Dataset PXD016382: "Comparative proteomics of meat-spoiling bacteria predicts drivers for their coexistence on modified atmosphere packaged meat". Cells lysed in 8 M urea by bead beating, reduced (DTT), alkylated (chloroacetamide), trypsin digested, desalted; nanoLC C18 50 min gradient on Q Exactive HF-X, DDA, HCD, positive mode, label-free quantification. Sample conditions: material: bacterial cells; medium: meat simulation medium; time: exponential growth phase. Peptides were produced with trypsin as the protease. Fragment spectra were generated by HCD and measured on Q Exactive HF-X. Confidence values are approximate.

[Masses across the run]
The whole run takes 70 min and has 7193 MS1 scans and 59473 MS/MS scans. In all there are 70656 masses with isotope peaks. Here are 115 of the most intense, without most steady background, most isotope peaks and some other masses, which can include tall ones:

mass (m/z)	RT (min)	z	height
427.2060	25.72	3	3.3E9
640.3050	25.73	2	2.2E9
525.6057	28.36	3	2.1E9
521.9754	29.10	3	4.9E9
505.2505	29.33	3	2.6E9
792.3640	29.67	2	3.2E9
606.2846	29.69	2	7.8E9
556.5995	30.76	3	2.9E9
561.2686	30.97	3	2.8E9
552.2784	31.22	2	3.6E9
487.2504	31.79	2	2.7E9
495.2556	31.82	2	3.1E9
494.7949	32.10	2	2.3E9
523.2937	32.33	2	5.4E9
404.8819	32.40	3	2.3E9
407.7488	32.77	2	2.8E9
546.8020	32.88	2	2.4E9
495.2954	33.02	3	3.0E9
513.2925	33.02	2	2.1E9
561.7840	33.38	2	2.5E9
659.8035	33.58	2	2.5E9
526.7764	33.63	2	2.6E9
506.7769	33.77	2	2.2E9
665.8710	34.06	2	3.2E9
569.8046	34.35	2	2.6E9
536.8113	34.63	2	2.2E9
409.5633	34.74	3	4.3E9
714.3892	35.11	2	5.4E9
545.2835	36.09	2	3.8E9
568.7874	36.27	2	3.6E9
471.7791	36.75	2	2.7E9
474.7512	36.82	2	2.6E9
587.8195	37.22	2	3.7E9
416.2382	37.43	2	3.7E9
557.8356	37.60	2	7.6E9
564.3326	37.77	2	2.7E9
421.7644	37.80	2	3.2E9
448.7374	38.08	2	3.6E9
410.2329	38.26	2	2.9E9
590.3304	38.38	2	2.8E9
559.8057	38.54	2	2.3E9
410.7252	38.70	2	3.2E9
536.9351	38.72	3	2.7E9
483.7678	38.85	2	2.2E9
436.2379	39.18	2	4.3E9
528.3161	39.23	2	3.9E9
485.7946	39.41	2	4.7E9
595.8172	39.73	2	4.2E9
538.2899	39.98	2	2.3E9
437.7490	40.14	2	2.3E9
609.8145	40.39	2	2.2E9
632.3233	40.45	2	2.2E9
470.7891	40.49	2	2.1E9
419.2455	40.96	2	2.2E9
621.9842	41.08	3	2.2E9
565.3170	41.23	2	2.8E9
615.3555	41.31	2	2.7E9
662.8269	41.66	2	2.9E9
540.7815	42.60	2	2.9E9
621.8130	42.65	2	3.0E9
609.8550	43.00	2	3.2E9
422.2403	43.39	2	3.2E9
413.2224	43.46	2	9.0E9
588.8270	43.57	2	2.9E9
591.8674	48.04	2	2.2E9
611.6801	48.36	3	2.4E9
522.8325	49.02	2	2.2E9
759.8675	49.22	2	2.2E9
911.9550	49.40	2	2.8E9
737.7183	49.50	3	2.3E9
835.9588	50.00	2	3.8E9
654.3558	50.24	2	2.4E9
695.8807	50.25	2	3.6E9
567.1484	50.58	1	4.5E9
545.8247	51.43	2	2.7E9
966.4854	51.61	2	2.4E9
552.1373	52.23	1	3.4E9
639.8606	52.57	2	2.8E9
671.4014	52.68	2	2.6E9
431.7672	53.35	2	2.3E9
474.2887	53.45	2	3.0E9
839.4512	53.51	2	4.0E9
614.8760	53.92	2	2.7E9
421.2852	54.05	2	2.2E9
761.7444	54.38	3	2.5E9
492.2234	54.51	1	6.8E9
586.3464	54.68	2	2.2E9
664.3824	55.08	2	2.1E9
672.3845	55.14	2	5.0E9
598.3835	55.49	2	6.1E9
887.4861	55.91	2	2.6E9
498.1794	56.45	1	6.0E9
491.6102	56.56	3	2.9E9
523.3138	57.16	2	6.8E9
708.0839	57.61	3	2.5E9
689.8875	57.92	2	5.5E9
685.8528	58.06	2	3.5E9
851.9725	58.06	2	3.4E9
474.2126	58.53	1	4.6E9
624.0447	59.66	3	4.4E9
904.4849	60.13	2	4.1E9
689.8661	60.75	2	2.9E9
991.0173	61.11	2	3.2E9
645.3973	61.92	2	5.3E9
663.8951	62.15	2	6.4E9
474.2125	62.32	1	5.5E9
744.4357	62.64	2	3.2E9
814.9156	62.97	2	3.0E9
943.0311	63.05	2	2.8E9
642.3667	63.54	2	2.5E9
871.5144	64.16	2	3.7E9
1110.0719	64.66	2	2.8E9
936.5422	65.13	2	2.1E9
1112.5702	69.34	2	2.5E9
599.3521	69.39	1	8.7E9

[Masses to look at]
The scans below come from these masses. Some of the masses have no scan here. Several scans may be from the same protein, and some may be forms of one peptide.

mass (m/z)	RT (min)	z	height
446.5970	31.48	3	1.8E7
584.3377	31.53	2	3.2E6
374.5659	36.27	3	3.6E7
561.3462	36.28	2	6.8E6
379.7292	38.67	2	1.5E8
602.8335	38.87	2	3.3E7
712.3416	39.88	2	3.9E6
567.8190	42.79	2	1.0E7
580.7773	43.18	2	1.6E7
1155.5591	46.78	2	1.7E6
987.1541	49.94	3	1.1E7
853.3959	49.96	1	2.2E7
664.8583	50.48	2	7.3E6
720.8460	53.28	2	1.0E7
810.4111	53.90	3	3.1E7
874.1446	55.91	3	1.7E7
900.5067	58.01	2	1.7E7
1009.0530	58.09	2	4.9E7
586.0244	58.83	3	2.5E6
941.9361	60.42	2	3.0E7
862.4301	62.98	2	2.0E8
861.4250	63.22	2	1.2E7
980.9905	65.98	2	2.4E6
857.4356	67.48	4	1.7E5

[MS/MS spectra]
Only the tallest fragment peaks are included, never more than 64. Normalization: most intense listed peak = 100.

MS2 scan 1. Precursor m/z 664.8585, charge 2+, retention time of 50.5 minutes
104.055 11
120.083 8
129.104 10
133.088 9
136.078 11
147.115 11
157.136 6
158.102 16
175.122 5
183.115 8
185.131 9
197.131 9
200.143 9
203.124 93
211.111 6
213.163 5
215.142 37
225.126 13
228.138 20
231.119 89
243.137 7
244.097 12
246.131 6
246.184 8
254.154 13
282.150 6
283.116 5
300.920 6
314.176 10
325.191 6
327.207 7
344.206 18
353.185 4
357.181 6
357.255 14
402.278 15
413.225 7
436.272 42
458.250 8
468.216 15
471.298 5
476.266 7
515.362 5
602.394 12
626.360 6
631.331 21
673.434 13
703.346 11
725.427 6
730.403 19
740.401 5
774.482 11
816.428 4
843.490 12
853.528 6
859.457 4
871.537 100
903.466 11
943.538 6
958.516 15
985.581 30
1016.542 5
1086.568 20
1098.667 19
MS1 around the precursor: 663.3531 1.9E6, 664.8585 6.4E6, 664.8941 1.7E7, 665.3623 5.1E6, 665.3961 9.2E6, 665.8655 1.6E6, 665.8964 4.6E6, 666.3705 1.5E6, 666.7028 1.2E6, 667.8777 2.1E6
Hits:
  ELGADLVC(cam)NPLK: almost certain, 99%
Ions assigned: a2 = 215.142; y5 = 631.331; y10 = 1086.568; y6 = 730.403; y8 = 958.516; b5-H2O = 468.216; y3 = 357.255; b2-H2O = 225.126; y7 = 843.490; internal GAD = 244.097; y1 = 147.115; y1-H2O = 129.104; b2 = 243.137; b3-H2O = 282.150; internal LGAD = 357.181; internal NPL = 325.191; y4 = 471.298; b4-H2O = 353.185
Probably co-isolated: MVLNPTASIGVVK [z=2] - b2 = 231.119; y2 = 246.184; b3 = 344.206; y4 = 402.278; b4 = 458.250; y5 = 515.362; y6 = 602.394; y7 = 673.434; y8 = 774.482; y9 = 871.537; y10 = 985.581; y11 = 1098.667

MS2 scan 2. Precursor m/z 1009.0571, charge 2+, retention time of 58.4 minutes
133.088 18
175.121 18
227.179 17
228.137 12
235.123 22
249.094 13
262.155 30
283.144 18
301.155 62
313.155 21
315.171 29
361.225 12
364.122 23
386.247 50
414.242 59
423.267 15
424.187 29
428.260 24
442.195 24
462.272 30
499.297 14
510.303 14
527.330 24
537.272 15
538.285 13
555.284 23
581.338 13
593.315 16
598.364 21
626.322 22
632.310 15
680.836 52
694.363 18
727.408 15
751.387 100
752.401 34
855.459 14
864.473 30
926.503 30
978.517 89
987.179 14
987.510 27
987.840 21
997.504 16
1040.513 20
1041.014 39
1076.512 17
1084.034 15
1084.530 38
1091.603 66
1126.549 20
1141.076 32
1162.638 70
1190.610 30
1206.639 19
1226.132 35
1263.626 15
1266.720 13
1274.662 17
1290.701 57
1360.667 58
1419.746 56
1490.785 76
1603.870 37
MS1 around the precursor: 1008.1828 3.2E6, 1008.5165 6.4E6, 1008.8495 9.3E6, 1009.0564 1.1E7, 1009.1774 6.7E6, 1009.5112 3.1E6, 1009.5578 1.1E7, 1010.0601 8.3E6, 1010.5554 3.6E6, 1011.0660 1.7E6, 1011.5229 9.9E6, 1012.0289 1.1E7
Hits:
  VSNILAEQAINIGTMTVSR: almost certain, 99%
Ions assigned: y7 = 751.387; y9 = 978.517; y14 = 1490.785; y11 = 1162.638; y10 = 1091.603; b3 = 301.155; b4 = 414.242; y12 = 1290.701; y13 = 1419.746; a4 = 386.247; y15 = 1603.870; y8 = 864.473; y2 = 262.155; y4 = 462.272; b9 = 926.503; internal SNI = 315.171; b5 = 527.330; internal SNIL = 428.260; b6 = 598.364; b3-H2O = 283.144; y6 = 694.363; y1 = 175.121; internal IL = 227.179; y5 = 593.315; b7 = 727.408; b5-NH3 = 510.303; b6-NH3 = 581.338; b12 = 1266.720; internal NI = 228.137; y3 = 361.225
Probably co-isolated: TM(ox)DIGGDKELPYLTLPHEMNPFLGYR [z=3] - b2 = 249.094; b3 = 364.122; y8 = 997.504; b10 = 1076.512; y9 = 1126.549; y11 = 1360.667

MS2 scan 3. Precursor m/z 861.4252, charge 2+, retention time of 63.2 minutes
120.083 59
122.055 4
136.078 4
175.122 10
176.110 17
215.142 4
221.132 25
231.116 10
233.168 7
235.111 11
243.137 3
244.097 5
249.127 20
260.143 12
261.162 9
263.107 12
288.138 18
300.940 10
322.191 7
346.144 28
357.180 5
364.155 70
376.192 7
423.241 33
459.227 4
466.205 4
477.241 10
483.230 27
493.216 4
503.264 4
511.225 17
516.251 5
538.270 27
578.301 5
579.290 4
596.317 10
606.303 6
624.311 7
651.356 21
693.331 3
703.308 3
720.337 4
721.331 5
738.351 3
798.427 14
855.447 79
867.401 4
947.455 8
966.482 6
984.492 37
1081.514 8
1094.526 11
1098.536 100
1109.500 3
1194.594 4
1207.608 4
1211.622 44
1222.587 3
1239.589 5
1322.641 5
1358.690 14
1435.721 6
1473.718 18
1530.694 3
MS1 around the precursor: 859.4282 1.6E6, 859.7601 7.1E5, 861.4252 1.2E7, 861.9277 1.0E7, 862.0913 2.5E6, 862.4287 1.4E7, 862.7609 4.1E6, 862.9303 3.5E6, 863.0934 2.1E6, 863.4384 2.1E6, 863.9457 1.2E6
Hits:
  FTDFLNEGFIDTFR: almost certain, 99%
Ions assigned: y9 = 1098.536; y7 = 855.447; b3 = 364.155; immonium F = 120.083; y10 = 1211.622; y8 = 984.492; y3 = 423.241; b3-H2O = 346.144; y4 = 538.270; a4 = 483.230; a2 = 221.132; y5 = 651.356; b2 = 249.127; y12 = 1473.718; b4 = 511.225; y11 = 1358.690; y6 = 798.427; internal DF = 263.107; internal DF-CO = 235.111; a5 = 596.317; internal TDFL = 477.241; y1 = 175.122; b2-H2O = 231.116; internal FL = 261.162; y9-NH3 = 1081.514; b5 = 624.311; internal DFL = 376.192; y2 = 322.191; internal FL-CO = 233.168; y8-H2O = 966.482; internal NE = 244.097; b6-NH3 = 721.331; internal LNE = 357.180; b7 = 867.401; y10-NH3 = 1194.594; b4-H2O = 493.216; b13-NH3 = 1530.694; b6 = 738.351
Probably co-isolated: TWLDLFTDEVNQNK [z=2] - b2 = 288.138; y4 = 503.264; b4 = 516.251; y8 = 947.455; y9 = 1094.526; y10 = 1207.608; y11 = 1322.641; y12 = 1435.721

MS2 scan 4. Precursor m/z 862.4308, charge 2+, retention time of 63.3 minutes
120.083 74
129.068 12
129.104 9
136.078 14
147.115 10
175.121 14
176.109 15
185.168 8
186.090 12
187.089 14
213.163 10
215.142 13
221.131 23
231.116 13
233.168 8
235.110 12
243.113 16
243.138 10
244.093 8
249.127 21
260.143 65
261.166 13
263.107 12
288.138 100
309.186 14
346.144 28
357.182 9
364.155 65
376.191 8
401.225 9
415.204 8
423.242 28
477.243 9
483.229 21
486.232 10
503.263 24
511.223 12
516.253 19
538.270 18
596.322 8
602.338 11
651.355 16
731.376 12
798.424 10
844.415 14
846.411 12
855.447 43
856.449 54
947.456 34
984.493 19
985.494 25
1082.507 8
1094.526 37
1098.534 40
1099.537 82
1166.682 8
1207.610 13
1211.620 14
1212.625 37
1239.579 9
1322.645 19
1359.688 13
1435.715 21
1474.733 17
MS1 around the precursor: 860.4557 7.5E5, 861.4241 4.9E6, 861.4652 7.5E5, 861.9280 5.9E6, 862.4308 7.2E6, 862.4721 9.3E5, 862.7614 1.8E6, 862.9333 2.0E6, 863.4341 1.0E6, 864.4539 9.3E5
Hits:
  FTDFLNEGFIDTFR with an M+2 precursor: almost certain, 98%
Ions assigned: y9 M+1 = 1099.537; immonium F = 120.083; b3 = 364.155; y7 M+1 = 856.449; y7 = 855.447; y9 = 1098.534; y10 M+1 = 1212.625; b3-H2O = 346.144; y3 = 423.242; y8 M+1 = 985.494; a2 = 221.131; b2 = 249.127; a4 = 483.229; y8 = 984.493; y4 = 538.270; y5 = 651.355; y10 = 1211.620; y1 = 175.121; b2-H2O = 231.116; b4 = 511.223; y6 = 798.424; internal TDFL = 477.243; internal LNE = 357.182; internal DFL = 376.191

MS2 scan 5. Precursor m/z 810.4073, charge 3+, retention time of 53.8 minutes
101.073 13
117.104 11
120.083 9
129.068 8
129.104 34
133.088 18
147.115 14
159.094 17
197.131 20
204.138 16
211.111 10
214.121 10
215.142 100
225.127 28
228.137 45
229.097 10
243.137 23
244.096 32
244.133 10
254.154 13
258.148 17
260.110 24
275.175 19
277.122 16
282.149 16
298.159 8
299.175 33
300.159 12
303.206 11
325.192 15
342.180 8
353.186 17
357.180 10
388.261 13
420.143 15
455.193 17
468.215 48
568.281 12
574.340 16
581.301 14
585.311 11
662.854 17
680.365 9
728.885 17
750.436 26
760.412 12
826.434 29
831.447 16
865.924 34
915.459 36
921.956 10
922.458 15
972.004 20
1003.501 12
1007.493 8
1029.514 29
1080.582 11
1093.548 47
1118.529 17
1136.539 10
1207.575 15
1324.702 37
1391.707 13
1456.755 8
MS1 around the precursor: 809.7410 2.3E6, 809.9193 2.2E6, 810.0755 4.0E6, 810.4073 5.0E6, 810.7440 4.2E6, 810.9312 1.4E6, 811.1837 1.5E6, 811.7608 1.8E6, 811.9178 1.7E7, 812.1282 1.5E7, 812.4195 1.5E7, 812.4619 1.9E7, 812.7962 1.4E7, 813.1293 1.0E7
Hits:
  ELGADLVC(cam)NPLKDGDAGEWIQK with an M+1 precursor: almost certain, 99%
Ions assigned: a2 = 215.142; b5-H2O = 468.215; y20++ = 1093.548; y16++ = 915.459; y1-H2O = 129.104; y15++ = 865.924; internal GAD = 244.096; y18++ = 1029.514; b2-H2O = 225.127; internal VC(cam) = 260.110; b2 = 243.137; y17++ = 972.004; y2 = 275.175; y10 = 1118.529; y2-NH3 = 258.148; immonium W = 159.094; y13++ = 728.885; b4-H2O = 353.186; b3-H2O = 282.149; y4 = 574.340; y7 = 831.447; internal NPL = 325.192; y1 = 147.115; b6-H2O = 581.301; y3 = 388.261; immonium Q = 101.073; b3 = 300.159; y9 = 1003.501; y6 = 760.412; internal KD = 244.133; internal LGAD = 357.180; b7-H2O = 680.365; internal GA = 129.068; y13 = 1456.755

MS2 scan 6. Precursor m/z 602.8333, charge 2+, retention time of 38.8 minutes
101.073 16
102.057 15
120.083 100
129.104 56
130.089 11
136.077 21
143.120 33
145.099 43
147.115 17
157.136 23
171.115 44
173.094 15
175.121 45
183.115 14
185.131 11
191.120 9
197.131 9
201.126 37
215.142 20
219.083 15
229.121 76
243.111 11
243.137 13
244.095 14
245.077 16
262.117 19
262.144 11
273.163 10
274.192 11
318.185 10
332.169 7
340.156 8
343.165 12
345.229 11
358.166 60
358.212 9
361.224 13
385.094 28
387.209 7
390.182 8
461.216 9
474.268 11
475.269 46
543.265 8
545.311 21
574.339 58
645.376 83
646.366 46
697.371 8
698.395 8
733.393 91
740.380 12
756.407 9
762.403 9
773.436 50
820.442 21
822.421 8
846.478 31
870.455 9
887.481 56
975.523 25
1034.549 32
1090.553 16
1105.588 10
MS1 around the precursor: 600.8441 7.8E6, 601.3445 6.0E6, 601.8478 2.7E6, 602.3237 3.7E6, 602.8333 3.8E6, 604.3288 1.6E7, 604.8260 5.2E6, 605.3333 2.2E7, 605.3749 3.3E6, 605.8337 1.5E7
Hits:
  VAFNQAVNSVR: almost certain, 99%
Ions assigned: immonium F = 120.083; y6 = 645.376; y5 = 574.339; y8 = 887.481; y7 = 773.436; y4 = 475.269; y1 = 175.121; b2 = 171.115; a2 = 143.120; y9 = 1034.549; immonium Q = 101.073; y3 = 361.224; y2 = 274.192; b3 = 318.185; y10 = 1105.588; y8-NH3 = 870.455; y7-NH3 = 756.407; internal FNQ = 390.182; b5-NH3 = 543.265

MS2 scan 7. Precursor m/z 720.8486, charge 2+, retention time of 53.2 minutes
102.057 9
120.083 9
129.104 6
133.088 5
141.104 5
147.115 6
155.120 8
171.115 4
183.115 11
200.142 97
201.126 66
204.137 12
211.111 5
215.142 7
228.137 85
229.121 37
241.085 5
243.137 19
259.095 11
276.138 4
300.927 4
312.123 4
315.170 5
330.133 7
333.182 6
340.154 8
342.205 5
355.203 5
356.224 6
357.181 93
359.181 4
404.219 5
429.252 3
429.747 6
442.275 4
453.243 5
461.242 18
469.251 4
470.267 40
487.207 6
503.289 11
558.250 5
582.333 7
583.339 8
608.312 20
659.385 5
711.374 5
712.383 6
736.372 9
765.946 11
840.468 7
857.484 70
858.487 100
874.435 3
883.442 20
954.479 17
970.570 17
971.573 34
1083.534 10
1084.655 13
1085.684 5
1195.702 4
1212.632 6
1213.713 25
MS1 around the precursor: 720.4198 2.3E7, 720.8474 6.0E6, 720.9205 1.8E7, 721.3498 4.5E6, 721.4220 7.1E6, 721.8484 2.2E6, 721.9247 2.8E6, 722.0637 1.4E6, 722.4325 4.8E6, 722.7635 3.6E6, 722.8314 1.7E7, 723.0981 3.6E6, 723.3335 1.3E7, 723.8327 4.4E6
Hits:
  DLEEAFQFGAEGK: almost certain, 99%
Ions assigned: a2 = 201.126; b2 = 229.121; y6 = 608.312; y8 = 883.442; y5 = 461.242; y9 = 954.479; y2 = 204.137; y10 = 1083.534; immonium E = 102.057; immonium F = 120.083; y7 = 736.372; b3-H2O = 340.154; internal EEA = 330.133; y1 = 147.115; y1-H2O = 129.104; y3 = 333.182; b4 = 487.207; y3-H2O = 315.170; b2-H2O = 211.111; b5 = 558.250; y4 = 404.219; internal EEA-H2O = 312.123; internal FGA = 276.138
Probably co-isolated: NIEIIPTGVNLEK [z=2] - b2 = 228.137; b3 = 357.181; b4 = 470.267; y4 = 503.289; y6 = 659.385; y8 = 857.484; y9 = 970.570

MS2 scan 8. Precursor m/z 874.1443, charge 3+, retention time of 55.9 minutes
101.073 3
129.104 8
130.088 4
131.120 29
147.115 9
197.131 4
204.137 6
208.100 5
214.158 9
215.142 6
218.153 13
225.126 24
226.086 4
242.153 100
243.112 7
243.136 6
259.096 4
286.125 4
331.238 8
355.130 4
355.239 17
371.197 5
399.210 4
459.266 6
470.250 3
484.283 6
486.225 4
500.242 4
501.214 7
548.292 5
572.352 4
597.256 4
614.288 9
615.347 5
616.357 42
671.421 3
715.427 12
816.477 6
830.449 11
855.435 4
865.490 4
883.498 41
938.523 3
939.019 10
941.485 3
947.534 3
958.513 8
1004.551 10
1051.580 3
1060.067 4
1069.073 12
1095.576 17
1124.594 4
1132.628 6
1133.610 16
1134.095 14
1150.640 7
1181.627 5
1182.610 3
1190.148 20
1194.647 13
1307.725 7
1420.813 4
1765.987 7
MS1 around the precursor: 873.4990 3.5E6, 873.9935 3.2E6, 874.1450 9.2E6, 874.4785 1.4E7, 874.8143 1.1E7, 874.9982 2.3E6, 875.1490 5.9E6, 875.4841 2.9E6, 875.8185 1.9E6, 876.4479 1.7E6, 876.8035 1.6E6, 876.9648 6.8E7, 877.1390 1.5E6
Hits:
  IQLEENQPTFLIVHQDVPGMIAK: almost certain, 99%
Ions assigned: b2 = 242.153; y6 = 616.357; y16++ = 883.498; b2-NH3 = 225.126; y21++ = 1190.148; y10 = 1095.576; b3 = 355.239; y11 = 1194.647; y2 = 218.153; y7 = 715.427; y19++ = 1069.073; y8 = 830.449; y17-NH3++ = 939.019; y18++ = 1004.551; a2 = 214.158; y1 = 147.115; y9 = 958.513; y3 = 331.238; y1-H2O = 129.104; y12 = 1307.725; internal NQ = 243.112; y16 = 1765.987; b4 = 484.283; internal PTFL = 459.266; internal LE-CO = 215.142; internal LE = 243.136; internal QLE = 371.197; y10++ = 548.292; y21-NH3++ = 1181.627; b7 = 855.435; internal PTFLI = 572.352; internal QLEE = 500.242; y20-H2O++ = 1124.594; internal PGM = 286.125; internal PGMI = 399.210; y1-NH3 = 130.088; internal EE = 259.096; y19-H2O++ = 1060.067; internal VP = 197.131; y13 = 1420.813; internal LEEN = 486.225; immonium Q = 101.073; y17-H2O++ = 938.523; internal PGMIA = 470.250; internal PTFLIV = 671.421; y17++ = 947.534; y9-NH3 = 941.485

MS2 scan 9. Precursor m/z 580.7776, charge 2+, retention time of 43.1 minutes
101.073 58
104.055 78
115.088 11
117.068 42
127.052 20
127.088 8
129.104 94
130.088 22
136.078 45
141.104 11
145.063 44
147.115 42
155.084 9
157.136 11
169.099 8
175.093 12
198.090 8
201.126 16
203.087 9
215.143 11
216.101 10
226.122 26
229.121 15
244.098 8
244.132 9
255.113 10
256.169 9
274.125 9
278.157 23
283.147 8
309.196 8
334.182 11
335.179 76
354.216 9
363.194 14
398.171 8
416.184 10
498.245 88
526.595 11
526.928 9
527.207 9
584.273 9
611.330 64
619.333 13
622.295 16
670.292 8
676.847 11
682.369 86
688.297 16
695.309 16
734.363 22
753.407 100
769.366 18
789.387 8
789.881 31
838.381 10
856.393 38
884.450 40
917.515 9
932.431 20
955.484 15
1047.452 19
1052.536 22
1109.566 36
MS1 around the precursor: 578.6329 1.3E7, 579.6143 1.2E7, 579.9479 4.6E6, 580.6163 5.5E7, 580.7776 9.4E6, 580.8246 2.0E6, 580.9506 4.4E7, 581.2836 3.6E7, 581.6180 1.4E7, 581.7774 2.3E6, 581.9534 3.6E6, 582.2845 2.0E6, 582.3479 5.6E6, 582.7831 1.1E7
Hits:
  IDYFC(cam)VSEK: highly likely, 90%
Ions assigned: y1-H2O = 129.104; immonium Y = 136.078; y1 = 147.115; y1-NH3 = 130.088; y7 = 932.431; y8 = 1047.452; y6 = 769.366; y5 = 622.295; a2 = 201.126; b2 = 229.121; y3 = 363.194
Probably co-isolated: GSQDDKGPAMAALYGMK [z=3] - b2 = 145.063; y2 = 278.157; y3 = 335.179; y4 = 498.245; y5 = 611.330; y6 = 682.369; b7 = 688.297; y7 = 753.407; b9 = 856.393; y8 = 884.450; y9 = 955.484; y10 = 1052.536; y11 = 1109.566

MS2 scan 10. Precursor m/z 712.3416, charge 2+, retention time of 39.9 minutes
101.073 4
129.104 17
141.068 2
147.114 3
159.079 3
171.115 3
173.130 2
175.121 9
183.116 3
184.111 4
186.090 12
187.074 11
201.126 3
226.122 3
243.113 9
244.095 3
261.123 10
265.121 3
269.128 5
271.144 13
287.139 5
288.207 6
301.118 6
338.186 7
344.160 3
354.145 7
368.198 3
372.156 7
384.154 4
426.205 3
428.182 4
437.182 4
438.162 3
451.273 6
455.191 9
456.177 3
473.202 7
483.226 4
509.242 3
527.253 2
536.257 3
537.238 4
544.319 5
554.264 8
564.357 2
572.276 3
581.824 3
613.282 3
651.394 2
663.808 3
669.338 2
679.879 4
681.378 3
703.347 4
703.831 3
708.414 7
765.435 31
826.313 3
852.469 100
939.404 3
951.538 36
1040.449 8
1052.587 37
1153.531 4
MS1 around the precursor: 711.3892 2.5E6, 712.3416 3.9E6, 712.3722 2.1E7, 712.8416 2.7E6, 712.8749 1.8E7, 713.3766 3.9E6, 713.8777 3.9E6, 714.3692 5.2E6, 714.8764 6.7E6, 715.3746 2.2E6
Hits:
  PTNDEADHPNSVK: about even, 50%
  something else: about even, 50%
Ions assigned: y1-H2O = 129.104; y5 = 544.319; b4 = 428.182; a2 = 171.115; y1 = 147.114; y11++ = 613.282; y6 = 681.378; y12++ = 663.808

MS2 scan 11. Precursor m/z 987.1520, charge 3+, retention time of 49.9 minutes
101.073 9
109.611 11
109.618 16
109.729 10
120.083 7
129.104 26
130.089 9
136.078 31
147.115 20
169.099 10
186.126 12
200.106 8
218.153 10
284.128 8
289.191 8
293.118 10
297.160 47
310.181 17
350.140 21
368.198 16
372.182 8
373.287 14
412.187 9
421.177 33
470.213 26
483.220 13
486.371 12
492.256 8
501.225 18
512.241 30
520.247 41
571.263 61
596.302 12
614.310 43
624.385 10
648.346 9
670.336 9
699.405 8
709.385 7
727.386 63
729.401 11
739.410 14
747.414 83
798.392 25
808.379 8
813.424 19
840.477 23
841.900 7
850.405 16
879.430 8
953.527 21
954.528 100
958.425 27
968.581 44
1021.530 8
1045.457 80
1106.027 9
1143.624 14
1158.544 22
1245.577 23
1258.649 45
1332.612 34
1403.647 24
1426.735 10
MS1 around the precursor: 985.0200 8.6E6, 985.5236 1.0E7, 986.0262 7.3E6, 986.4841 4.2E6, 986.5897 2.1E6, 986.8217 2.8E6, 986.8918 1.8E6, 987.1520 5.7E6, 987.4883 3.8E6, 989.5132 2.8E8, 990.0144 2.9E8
Hits:
  ADYAVKVPEGLDPAQASSISC(cam)AGVTC(cam)YK with an M+2 precursor: almost certain, 99%
Ions assigned: b7 = 747.414; y9 = 1045.457; y4 = 571.263; internal PAQ = 297.160; b12 = 1258.649; b5 = 520.247; y12 = 1332.612; b4 = 421.177; immonium Y = 136.078; internal PEGLD = 512.241; y8 = 958.425; y1-H2O = 129.104; y3 = 470.213; y7 = 798.392; y13 = 1403.647; y11 = 1245.577; y10 = 1158.544; b3 = 350.140; y1 = 147.115; b16++ = 813.424; y2 = 310.181; internal PAQA = 368.198; y16++ = 850.405; b11 = 1143.624; b7-H2O = 729.401; internal PA = 169.099; b14 = 1426.735; internal DPAQ = 412.187; y1-NH3 = 130.089; y5 = 670.336; y21++ = 1106.027; b6 = 648.346; immonium Q = 101.073; internal AQ = 200.106; internal PEG = 284.128; a5 = 492.256

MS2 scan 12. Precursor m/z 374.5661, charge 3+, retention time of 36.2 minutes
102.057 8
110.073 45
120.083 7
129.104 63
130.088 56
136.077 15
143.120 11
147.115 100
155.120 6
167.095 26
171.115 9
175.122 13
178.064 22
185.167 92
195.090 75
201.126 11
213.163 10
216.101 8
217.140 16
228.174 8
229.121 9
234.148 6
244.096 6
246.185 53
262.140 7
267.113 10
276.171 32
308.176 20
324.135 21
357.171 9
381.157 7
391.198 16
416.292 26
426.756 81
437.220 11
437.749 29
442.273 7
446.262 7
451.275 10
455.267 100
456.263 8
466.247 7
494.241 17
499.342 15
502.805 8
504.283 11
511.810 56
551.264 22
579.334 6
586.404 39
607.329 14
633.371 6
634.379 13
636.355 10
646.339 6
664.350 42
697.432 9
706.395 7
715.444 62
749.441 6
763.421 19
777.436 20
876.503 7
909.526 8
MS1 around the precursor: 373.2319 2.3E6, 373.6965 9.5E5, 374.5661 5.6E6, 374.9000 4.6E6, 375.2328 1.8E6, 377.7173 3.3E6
Hits:
  VIGHEGIGIVK: almost certain, 99%
Ions assigned: y1 = 147.115; y9++ = 455.267; a2 = 185.167; y8++ = 426.756; internal GH = 195.090; y1-H2O = 129.104; y7 = 715.444; y10++ = 511.810; y1-NH3 = 130.088; y2 = 246.185; immonium H = 110.073; y6 = 586.404; y4 = 416.292; internal GH-CO = 167.095; internal GHE = 324.135; internal IGH = 308.176; b8 = 763.421; internal IG-CO = 143.120; internal IGHE = 437.220; b2 = 213.163; internal HE = 267.113; y7-H2O = 697.432; internal IG = 171.115; y9 = 909.526; immonium E = 102.057; y2-H2O = 228.174; y10-H2O++ = 502.805; b9 = 876.503; b7 = 706.395; y9-H2O++ = 446.262; internal GHEG = 381.157

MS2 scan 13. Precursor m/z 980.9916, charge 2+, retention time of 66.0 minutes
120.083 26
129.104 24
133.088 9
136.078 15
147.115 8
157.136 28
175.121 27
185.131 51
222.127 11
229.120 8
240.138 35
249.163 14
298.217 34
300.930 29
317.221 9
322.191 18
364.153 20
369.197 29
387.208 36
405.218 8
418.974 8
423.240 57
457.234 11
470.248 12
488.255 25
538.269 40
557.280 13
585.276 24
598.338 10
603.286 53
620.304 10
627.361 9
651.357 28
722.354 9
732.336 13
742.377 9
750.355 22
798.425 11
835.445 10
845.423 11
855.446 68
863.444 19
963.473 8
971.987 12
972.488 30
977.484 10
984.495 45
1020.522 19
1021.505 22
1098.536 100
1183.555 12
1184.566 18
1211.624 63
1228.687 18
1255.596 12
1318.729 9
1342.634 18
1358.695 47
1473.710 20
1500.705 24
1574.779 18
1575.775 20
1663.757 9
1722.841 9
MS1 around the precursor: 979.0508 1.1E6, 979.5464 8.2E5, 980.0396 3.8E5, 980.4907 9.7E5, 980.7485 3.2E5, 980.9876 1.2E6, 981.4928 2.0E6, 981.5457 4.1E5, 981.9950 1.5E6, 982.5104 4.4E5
Compared with scan 3, this peptide measures about 239.13 Da heavier. The peaks in common include scan 3's y5, y6, y7, y8, y9, y10, y11 and y12. Moved by the same mass: scan 3's b2 to 488.255 (b4 here), b3 to 603.286 (b5 here), b4 to 750.355 (b6 here), b5 to 863.444 (b7 here), b6 to 977.484 (b8 here).
Hits:
  (pyro)-QKFTDFLNEGFIDTFR: almost certain, 99%
Ions assigned: y9 = 1098.536; y7 = 855.446; y10 = 1211.624; y3 = 423.240; b5 = 603.286; y11 = 1358.695; y8 = 984.495; y4 = 538.269; b3 = 387.208; b2 = 240.138; b3-H2O = 369.197; y5 = 651.357; y1 = 175.121; immonium F = 120.083; b4 = 488.255; b5-H2O = 585.276; b6 = 750.355; internal FTD = 364.153; y12 = 1473.710; y13 M+1 = 1575.775; b7 = 863.444; y2 = 322.191; y13 = 1574.779; b6-H2O = 732.336; prec-H2O++ = 971.987; b4-H2O = 470.248; b7-H2O = 845.423; b2-H2O = 222.127; y6 = 798.425; a7 = 835.445; b8 = 977.484; internal ID = 229.120

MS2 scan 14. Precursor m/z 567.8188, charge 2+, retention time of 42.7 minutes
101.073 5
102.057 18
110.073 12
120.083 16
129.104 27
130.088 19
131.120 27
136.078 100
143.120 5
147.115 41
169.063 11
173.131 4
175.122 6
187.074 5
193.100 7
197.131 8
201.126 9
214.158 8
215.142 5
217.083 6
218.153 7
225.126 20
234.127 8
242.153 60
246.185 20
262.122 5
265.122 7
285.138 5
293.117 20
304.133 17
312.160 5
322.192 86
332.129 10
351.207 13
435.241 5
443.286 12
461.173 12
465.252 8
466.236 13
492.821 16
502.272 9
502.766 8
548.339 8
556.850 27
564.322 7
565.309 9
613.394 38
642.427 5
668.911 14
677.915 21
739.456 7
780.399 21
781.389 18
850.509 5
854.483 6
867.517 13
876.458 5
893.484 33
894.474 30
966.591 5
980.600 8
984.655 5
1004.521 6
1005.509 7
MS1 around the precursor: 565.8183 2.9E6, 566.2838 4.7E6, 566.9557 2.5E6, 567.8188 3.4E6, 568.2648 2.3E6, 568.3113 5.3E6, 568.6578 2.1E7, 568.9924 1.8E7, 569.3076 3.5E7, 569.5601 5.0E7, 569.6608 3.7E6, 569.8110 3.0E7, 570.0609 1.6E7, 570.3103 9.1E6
Hits:
  IQISEVNGFK: almost certain, 99%
Ions assigned: b2 = 242.153; y1 = 147.115; y8 = 893.484; y1-H2O = 129.104; y7 = 780.399; b2-NH3 = 225.126; y1-NH3 = 130.088; immonium E = 102.057; immonium F = 120.083; y3 = 351.207; y9-H2O++ = 502.272; y9-NH3++ = 502.766; y4 = 465.252; a2 = 214.158; y5 = 564.322; y9-NH3 = 1004.521; immonium Q = 101.073; y8-NH3 = 876.458

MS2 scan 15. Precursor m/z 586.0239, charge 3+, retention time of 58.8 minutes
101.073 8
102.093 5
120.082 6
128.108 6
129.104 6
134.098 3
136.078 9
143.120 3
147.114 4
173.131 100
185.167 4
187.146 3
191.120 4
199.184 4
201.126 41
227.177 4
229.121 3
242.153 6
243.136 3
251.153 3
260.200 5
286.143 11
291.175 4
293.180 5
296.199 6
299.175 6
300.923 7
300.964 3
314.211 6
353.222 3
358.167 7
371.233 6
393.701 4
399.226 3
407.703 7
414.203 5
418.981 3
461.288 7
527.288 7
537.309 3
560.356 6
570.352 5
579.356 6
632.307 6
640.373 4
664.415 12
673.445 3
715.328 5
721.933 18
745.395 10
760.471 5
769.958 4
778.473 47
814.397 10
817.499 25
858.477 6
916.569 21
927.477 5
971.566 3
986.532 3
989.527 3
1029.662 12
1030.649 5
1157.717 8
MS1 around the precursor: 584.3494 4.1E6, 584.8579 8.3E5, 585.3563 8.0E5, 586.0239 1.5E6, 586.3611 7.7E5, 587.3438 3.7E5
Hits:
  TVLDGIQIVGSLVGTRK: almost certain, 99%
Ions assigned: a2 = 173.131; y15++ = 778.473; b2 = 201.126; y8 = 817.499; y9 = 916.569; y14++ = 721.933; y13++ = 664.415; y10 = 1029.662; internal LDG = 286.143; immonium Q = 101.073; y11 = 1157.717; y4 = 461.288; internal LVGT = 371.233; internal GIQ = 299.175; y1-H2O = 129.104; y5 = 560.356; internal IQ = 242.153; b3-H2O = 296.199; y11++ = 579.356; b3 = 314.211; y7 = 760.471; internal DGIQ = 414.203; y11-H2O++ = 570.352; y1 = 147.114; y15-NH3++ = 769.958; internal LDGI = 399.226; internal LD = 229.121; y6 = 673.445

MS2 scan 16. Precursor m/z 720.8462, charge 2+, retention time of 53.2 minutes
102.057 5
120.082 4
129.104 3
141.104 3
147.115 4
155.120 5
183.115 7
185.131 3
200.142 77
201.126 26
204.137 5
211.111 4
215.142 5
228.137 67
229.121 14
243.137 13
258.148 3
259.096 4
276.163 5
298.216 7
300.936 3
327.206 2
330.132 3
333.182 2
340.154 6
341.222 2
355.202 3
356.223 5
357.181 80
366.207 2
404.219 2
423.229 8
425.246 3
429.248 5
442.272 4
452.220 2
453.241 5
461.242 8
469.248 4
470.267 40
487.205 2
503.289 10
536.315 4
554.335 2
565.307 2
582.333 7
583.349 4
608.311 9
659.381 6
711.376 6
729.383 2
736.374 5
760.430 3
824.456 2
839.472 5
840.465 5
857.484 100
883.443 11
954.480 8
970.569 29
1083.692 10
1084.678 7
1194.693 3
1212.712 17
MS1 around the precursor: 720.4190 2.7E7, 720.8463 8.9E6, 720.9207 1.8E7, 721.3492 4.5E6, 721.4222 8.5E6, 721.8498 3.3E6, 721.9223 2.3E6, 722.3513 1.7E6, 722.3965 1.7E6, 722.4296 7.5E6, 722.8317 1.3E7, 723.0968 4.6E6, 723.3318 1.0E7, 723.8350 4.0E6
The same precursor as scan 7 and at about the same time. Shared peaks include scan 7's y2, y3, y4, y5, y6, y7, y8 and y9.
Hits:
  DLEEAFQFGAEGK: almost certain, 99%
Ions assigned: a2 = 201.126; b2 = 229.121; y8 = 883.443; y6 = 608.311; y5 = 461.242; y9 = 954.480; b3-H2O = 340.154; immonium E = 102.057; y2 = 204.137; y7 = 736.374; b2-H2O = 211.111; immonium F = 120.082; y1 = 147.115; y1-H2O = 129.104; y3 = 333.182; y4 = 404.219; b4 = 487.205
Probably co-isolated: NIEIIPTGVNLEK [z=2] - b2 = 228.137; b3 = 357.181; b4 = 470.267; y4 = 503.289; b5 = 583.349; y6 = 659.381; y7 = 760.430; y8 = 857.484; y9 = 970.569

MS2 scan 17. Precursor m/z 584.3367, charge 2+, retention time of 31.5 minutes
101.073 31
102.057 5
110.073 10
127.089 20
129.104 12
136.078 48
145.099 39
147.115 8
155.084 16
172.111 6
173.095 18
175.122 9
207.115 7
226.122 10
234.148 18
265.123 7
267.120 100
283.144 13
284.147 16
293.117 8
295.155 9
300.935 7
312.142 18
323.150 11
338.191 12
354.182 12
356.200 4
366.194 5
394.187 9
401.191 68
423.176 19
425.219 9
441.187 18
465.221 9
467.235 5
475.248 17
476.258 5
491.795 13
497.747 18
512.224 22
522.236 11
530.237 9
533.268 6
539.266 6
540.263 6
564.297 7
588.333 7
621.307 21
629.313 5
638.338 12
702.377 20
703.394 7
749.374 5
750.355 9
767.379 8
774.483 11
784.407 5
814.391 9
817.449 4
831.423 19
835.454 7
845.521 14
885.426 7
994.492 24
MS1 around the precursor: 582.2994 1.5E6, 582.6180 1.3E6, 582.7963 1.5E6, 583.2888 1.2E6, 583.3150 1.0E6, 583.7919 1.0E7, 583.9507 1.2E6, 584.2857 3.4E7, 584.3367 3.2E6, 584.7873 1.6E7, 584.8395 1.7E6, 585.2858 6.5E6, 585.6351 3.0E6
Hits:
  GGAHAAVVTAVSK: highly likely, 90%
Ions assigned: y2 = 234.148; y9 = 845.521; y10++ = 491.795; y1-H2O = 129.104; b4 = 323.150; y8 = 774.483; immonium H = 110.073; b5 = 394.187; a4 = 295.155; y1 = 147.115; b10 = 835.454; b7 = 564.297; a5 = 366.194; b10-H2O = 817.449

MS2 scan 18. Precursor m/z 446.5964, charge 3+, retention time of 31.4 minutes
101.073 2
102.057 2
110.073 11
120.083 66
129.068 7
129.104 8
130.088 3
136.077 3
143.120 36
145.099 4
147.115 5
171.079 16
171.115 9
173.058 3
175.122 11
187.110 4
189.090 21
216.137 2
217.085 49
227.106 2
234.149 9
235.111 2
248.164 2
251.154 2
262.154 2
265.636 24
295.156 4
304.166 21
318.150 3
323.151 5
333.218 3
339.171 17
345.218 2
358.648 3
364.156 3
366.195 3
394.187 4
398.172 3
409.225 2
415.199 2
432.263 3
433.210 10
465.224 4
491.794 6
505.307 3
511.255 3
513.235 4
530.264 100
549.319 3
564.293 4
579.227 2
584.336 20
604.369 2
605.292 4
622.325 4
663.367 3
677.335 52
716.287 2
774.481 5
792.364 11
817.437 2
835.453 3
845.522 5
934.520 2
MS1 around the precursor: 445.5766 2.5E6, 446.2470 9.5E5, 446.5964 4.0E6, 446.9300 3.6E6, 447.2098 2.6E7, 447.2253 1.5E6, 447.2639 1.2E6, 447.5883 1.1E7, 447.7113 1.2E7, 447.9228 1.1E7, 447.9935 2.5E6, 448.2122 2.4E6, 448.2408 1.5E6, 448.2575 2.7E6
Against scan 17, the neutral mass is about 170.11 Da heavier. The peaks in common include scan 17's y1, y2, y8, y9 and y10++. Moved by the same mass: scan 17's b5 to 564.293 (b7 here).
Hits:
  AVGGAHAAVVTAVSK: almost certain, 99%
Ions assigned: a2 = 143.120; y13++ = 584.336; immonium H = 110.073; y2 = 234.149; b2 = 171.115; y1-H2O = 129.104; y10++ = 491.794; y1 = 147.115; y9 = 845.522; y8 = 774.481; b7 = 564.293; y1-NH3 = 130.088; y5 = 505.307; y3 = 333.218; y2-H2O = 216.137; b11 = 934.520; y6 = 604.369
Probably co-isolated: TDFPEER [z=2] - y1 = 175.122; b2 = 217.085; y2 = 304.166; b3 = 364.156; y3 = 433.210; y4 = 530.264; y5 = 677.335; y6 = 792.364

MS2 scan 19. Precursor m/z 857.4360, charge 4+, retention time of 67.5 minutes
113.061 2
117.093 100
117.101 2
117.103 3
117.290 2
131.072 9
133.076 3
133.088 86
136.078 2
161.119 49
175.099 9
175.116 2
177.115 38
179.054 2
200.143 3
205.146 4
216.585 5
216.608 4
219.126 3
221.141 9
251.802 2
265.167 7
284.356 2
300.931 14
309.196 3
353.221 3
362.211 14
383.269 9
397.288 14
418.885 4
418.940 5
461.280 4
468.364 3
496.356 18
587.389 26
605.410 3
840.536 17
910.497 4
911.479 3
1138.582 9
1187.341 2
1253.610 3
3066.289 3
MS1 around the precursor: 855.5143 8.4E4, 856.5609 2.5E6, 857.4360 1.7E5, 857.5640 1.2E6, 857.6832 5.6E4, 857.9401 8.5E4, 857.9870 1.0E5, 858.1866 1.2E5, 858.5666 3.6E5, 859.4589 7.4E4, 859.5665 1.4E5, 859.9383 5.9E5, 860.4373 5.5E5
Hits: unassigned

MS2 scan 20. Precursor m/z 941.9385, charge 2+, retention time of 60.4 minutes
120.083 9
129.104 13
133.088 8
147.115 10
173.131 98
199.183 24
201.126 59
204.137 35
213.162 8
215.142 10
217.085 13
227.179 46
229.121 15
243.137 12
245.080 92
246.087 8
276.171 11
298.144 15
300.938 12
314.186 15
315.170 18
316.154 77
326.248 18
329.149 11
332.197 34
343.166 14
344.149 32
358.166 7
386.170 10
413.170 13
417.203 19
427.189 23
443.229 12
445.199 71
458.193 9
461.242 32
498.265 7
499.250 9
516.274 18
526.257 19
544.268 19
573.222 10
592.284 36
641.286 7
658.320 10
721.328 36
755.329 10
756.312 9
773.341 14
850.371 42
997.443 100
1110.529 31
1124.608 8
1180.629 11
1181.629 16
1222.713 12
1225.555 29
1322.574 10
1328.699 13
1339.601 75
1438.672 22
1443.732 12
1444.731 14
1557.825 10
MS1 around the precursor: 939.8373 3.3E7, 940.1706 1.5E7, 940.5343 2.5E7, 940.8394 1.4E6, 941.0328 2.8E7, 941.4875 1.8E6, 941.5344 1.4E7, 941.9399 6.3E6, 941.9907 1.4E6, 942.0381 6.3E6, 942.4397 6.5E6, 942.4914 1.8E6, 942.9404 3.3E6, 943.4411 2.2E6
Hits:
  SLDEVNDIFEEMEQGK: almost certain, 99%
Ions assigned: y8 = 997.443; a2 = 173.131; internal DE = 245.080; b3 = 316.154; y11 = 1339.601; b4 = 445.199; b2 = 201.126; y7 = 850.371; y6 = 721.328; y5 = 592.284; y2 = 204.137; y3 = 332.197; internal DEV = 344.149; y4 = 461.242; y9 = 1110.529; y10 = 1225.555; b4-H2O = 427.189; y12 = 1438.672; b5-H2O = 526.257; b5 = 544.268; a4 = 417.203; a5 = 516.274; y3-NH3 = 315.170; internal LD = 229.121; b3-H2O = 298.144; y3-H2O = 314.186; internal EVN = 343.166; b7 = 773.341; internal DE-CO = 217.085; y1-H2O = 129.104; y4-H2O = 443.229; internal VND = 329.149; b7-H2O = 755.329; y11-NH3 = 1322.574; y1 = 147.115; b7-NH3 = 756.312; immonium F = 120.083; internal DEVN = 458.193; internal LDE = 358.166; b6-NH3 = 641.286

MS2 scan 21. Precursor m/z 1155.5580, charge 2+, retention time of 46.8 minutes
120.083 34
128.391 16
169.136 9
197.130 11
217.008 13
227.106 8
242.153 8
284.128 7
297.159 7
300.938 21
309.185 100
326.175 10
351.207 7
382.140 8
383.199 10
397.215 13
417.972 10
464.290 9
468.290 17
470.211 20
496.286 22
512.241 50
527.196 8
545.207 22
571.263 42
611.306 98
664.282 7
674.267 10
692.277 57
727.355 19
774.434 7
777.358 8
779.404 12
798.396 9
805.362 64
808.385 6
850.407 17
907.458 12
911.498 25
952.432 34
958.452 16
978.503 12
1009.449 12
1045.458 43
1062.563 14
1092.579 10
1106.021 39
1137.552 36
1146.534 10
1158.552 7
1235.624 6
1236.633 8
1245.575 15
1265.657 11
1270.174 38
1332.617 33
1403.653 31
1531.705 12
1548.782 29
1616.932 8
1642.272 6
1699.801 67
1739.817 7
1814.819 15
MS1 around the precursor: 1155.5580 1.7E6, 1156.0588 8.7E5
Hits:
  VPEGLDPAQASSISC(cam)AGVTC(cam)YK: almost certain, 99%
Ions assigned: b6 = 611.306; y16 = 1699.801; internal PEGLD = 512.241; y9 = 1045.458; y4 = 571.263; y21++ = 1106.021; y12 = 1332.617; y13 = 1403.653; b5 = 496.286; y3 = 470.211; y6 = 727.355; a5 = 468.290; y16++ = 850.407; y11 = 1245.575; y17 = 1814.819; internal PEGL = 397.215; b10 = 978.503; b8 = 779.404; b9 = 907.458; y14 = 1531.705; b13 = 1265.657; b2 = 197.130; b4 = 383.199; prec-H2O++ = 1146.534; b3 = 326.175; a2 = 169.136; y7 = 798.396; internal PE = 227.106; y10 = 1158.552; internal PAQ = 297.159; internal PEG = 284.128

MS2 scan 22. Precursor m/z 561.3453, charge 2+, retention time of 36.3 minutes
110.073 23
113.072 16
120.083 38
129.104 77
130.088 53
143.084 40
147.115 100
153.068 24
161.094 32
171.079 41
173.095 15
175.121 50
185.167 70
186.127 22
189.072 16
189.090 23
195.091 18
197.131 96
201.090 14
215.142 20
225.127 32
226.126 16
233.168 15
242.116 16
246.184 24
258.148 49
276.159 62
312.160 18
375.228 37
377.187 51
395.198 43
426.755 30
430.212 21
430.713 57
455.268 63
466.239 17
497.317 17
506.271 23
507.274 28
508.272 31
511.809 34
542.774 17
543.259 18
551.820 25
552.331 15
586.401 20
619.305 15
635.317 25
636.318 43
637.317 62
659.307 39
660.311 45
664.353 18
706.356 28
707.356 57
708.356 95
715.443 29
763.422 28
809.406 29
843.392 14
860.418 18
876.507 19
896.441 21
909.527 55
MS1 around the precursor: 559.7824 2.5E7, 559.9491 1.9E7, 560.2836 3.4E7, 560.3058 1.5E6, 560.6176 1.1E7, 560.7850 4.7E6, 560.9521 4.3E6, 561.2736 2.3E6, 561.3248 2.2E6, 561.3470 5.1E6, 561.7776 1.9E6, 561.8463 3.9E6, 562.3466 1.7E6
Same neutral mass as scan 12, in a different charge state and at about the same time. Recurring here: that scan's y1, y2, y6, y7, y8++, y9, y9++ and y10++.
Hits:
  VIGHEGIGIVK: almost certain, 99%
Ions assigned: y1 = 147.115; y1-H2O = 129.104; a2 = 185.167; y9++ = 455.268; y9 = 909.527; y1-NH3 = 130.088; y10++ = 511.809; y8++ = 426.755; y7 = 715.443; b8 = 763.422; y2 = 246.184; immonium H = 110.073; y6 = 586.401; b9 = 876.507

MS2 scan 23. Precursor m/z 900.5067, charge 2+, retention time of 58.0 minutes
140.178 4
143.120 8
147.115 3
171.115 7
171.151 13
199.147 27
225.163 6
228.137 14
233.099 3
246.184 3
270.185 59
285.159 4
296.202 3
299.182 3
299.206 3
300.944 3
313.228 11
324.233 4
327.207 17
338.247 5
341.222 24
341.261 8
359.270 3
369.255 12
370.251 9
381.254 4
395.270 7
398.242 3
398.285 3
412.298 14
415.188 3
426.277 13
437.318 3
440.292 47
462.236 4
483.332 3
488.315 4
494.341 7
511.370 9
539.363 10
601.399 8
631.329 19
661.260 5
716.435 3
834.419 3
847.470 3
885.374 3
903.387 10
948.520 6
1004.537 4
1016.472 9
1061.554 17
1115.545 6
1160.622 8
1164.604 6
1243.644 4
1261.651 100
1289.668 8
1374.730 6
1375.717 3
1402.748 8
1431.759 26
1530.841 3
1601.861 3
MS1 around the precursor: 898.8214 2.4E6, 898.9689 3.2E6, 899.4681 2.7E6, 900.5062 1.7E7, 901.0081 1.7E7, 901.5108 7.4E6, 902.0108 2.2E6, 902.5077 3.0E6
Hits:
  VVAVGLPSETMDLEIVK: almost certain, 99%
Ions assigned: y11 = 1261.651; b3 = 270.185; b2 = 199.147; y13 = 1431.759; internal AVGL = 341.222; y11++ = 631.329; internal VAVG = 327.207; internal AVG = 228.137; b5 = 426.277; a2 = 171.151; b4 = 369.255; b6 = 539.363; a6 = 511.370; y3-H2O = 341.261; y5 = 601.399; internal VA-CO = 143.120; internal VA = 171.115; y10 = 1164.604; y8 = 948.520; y12 = 1374.730; internal PSETMD = 661.260; y4 = 488.315; y11-H2O = 1243.644; y15 = 1601.861; a5 = 398.285; y2 = 246.184; internal TM = 233.099; y6 = 716.435; y14 = 1530.841; y1 = 147.115; y3 = 359.270; y7 = 847.470; internal PSET = 415.188

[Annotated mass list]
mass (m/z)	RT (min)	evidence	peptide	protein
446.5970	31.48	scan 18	AVGGAHAAVVTAVSK	adhP
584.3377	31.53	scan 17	GGAHAAVVTAVSK	adhP
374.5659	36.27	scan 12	VIGHEGIGIVK	adhP
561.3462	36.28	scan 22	VIGHEGIGIVK	adhP
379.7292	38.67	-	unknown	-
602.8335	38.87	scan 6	VAFNQAVNSVR	adhP
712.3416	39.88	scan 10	PTNDEADHPNSVK (uncertain)	sdaAB, if the peptide is right
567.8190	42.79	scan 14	IQISEVNGFK	sdaAB
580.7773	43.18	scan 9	IDYFC(cam)VSEK	xth
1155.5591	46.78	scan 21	VPEGLDPAQASSISC(cam)AGVTC(cam)YK	adhP
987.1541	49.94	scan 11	ADYAVKVPEGLDPAQASSISC(cam)AGVTC(cam)YK with an M+2 precursor	adhP
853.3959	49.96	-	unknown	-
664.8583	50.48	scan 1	ELGADLVC(cam)NPLK	adhP
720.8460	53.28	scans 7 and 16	DLEEAFQFGAEGK	adhP
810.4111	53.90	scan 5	ELGADLVC(cam)NPLKDGDAGEWIQK with an M+1 precursor	adhP
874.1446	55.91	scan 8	IQLEENQPTFLIVHQDVPGMIAK	sdaAB
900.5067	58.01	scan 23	VVAVGLPSETMDLEIVK	adhP
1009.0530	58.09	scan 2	VSNILAEQAINIGTMTVSR	sdaAB
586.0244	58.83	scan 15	TVLDGIQIVGSLVGTRK	adhP
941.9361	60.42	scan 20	SLDEVNDIFEEMEQGK	adhP
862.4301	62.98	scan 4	FTDFLNEGFIDTFR with an M+2 precursor	xth
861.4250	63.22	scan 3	FTDFLNEGFIDTFR	xth
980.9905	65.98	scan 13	(pyro)-QKFTDFLNEGFIDTFR	xth
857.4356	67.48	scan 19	unknown	-

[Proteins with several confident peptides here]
- Scans 1, 5, 6, 7, 11, 12, 15, 16, 17, 18, 20, 21, 22 and 23: 12 peptides of Alcohol dehydrogenase (adhP, A0A2R7ZZ46). These scans cover residues 57-67, 127-154, 206-253, 258-304 and 313-328 of its 343 residues.
- Scans 2, 8 and 14: 3 peptides of L-serine deaminase (sdaAB, A0A2R8A0Q3). These scans cover residues 132-183 of its 221 residues. Scan 10 may belong here too.
- Scans 3, 4, 9 and 13: 3 peptides of Exodeoxyribonuclease III (xth, A0A7Z8CYI3). These scans cover residues 172-187 and 215-223 of its 251 residues.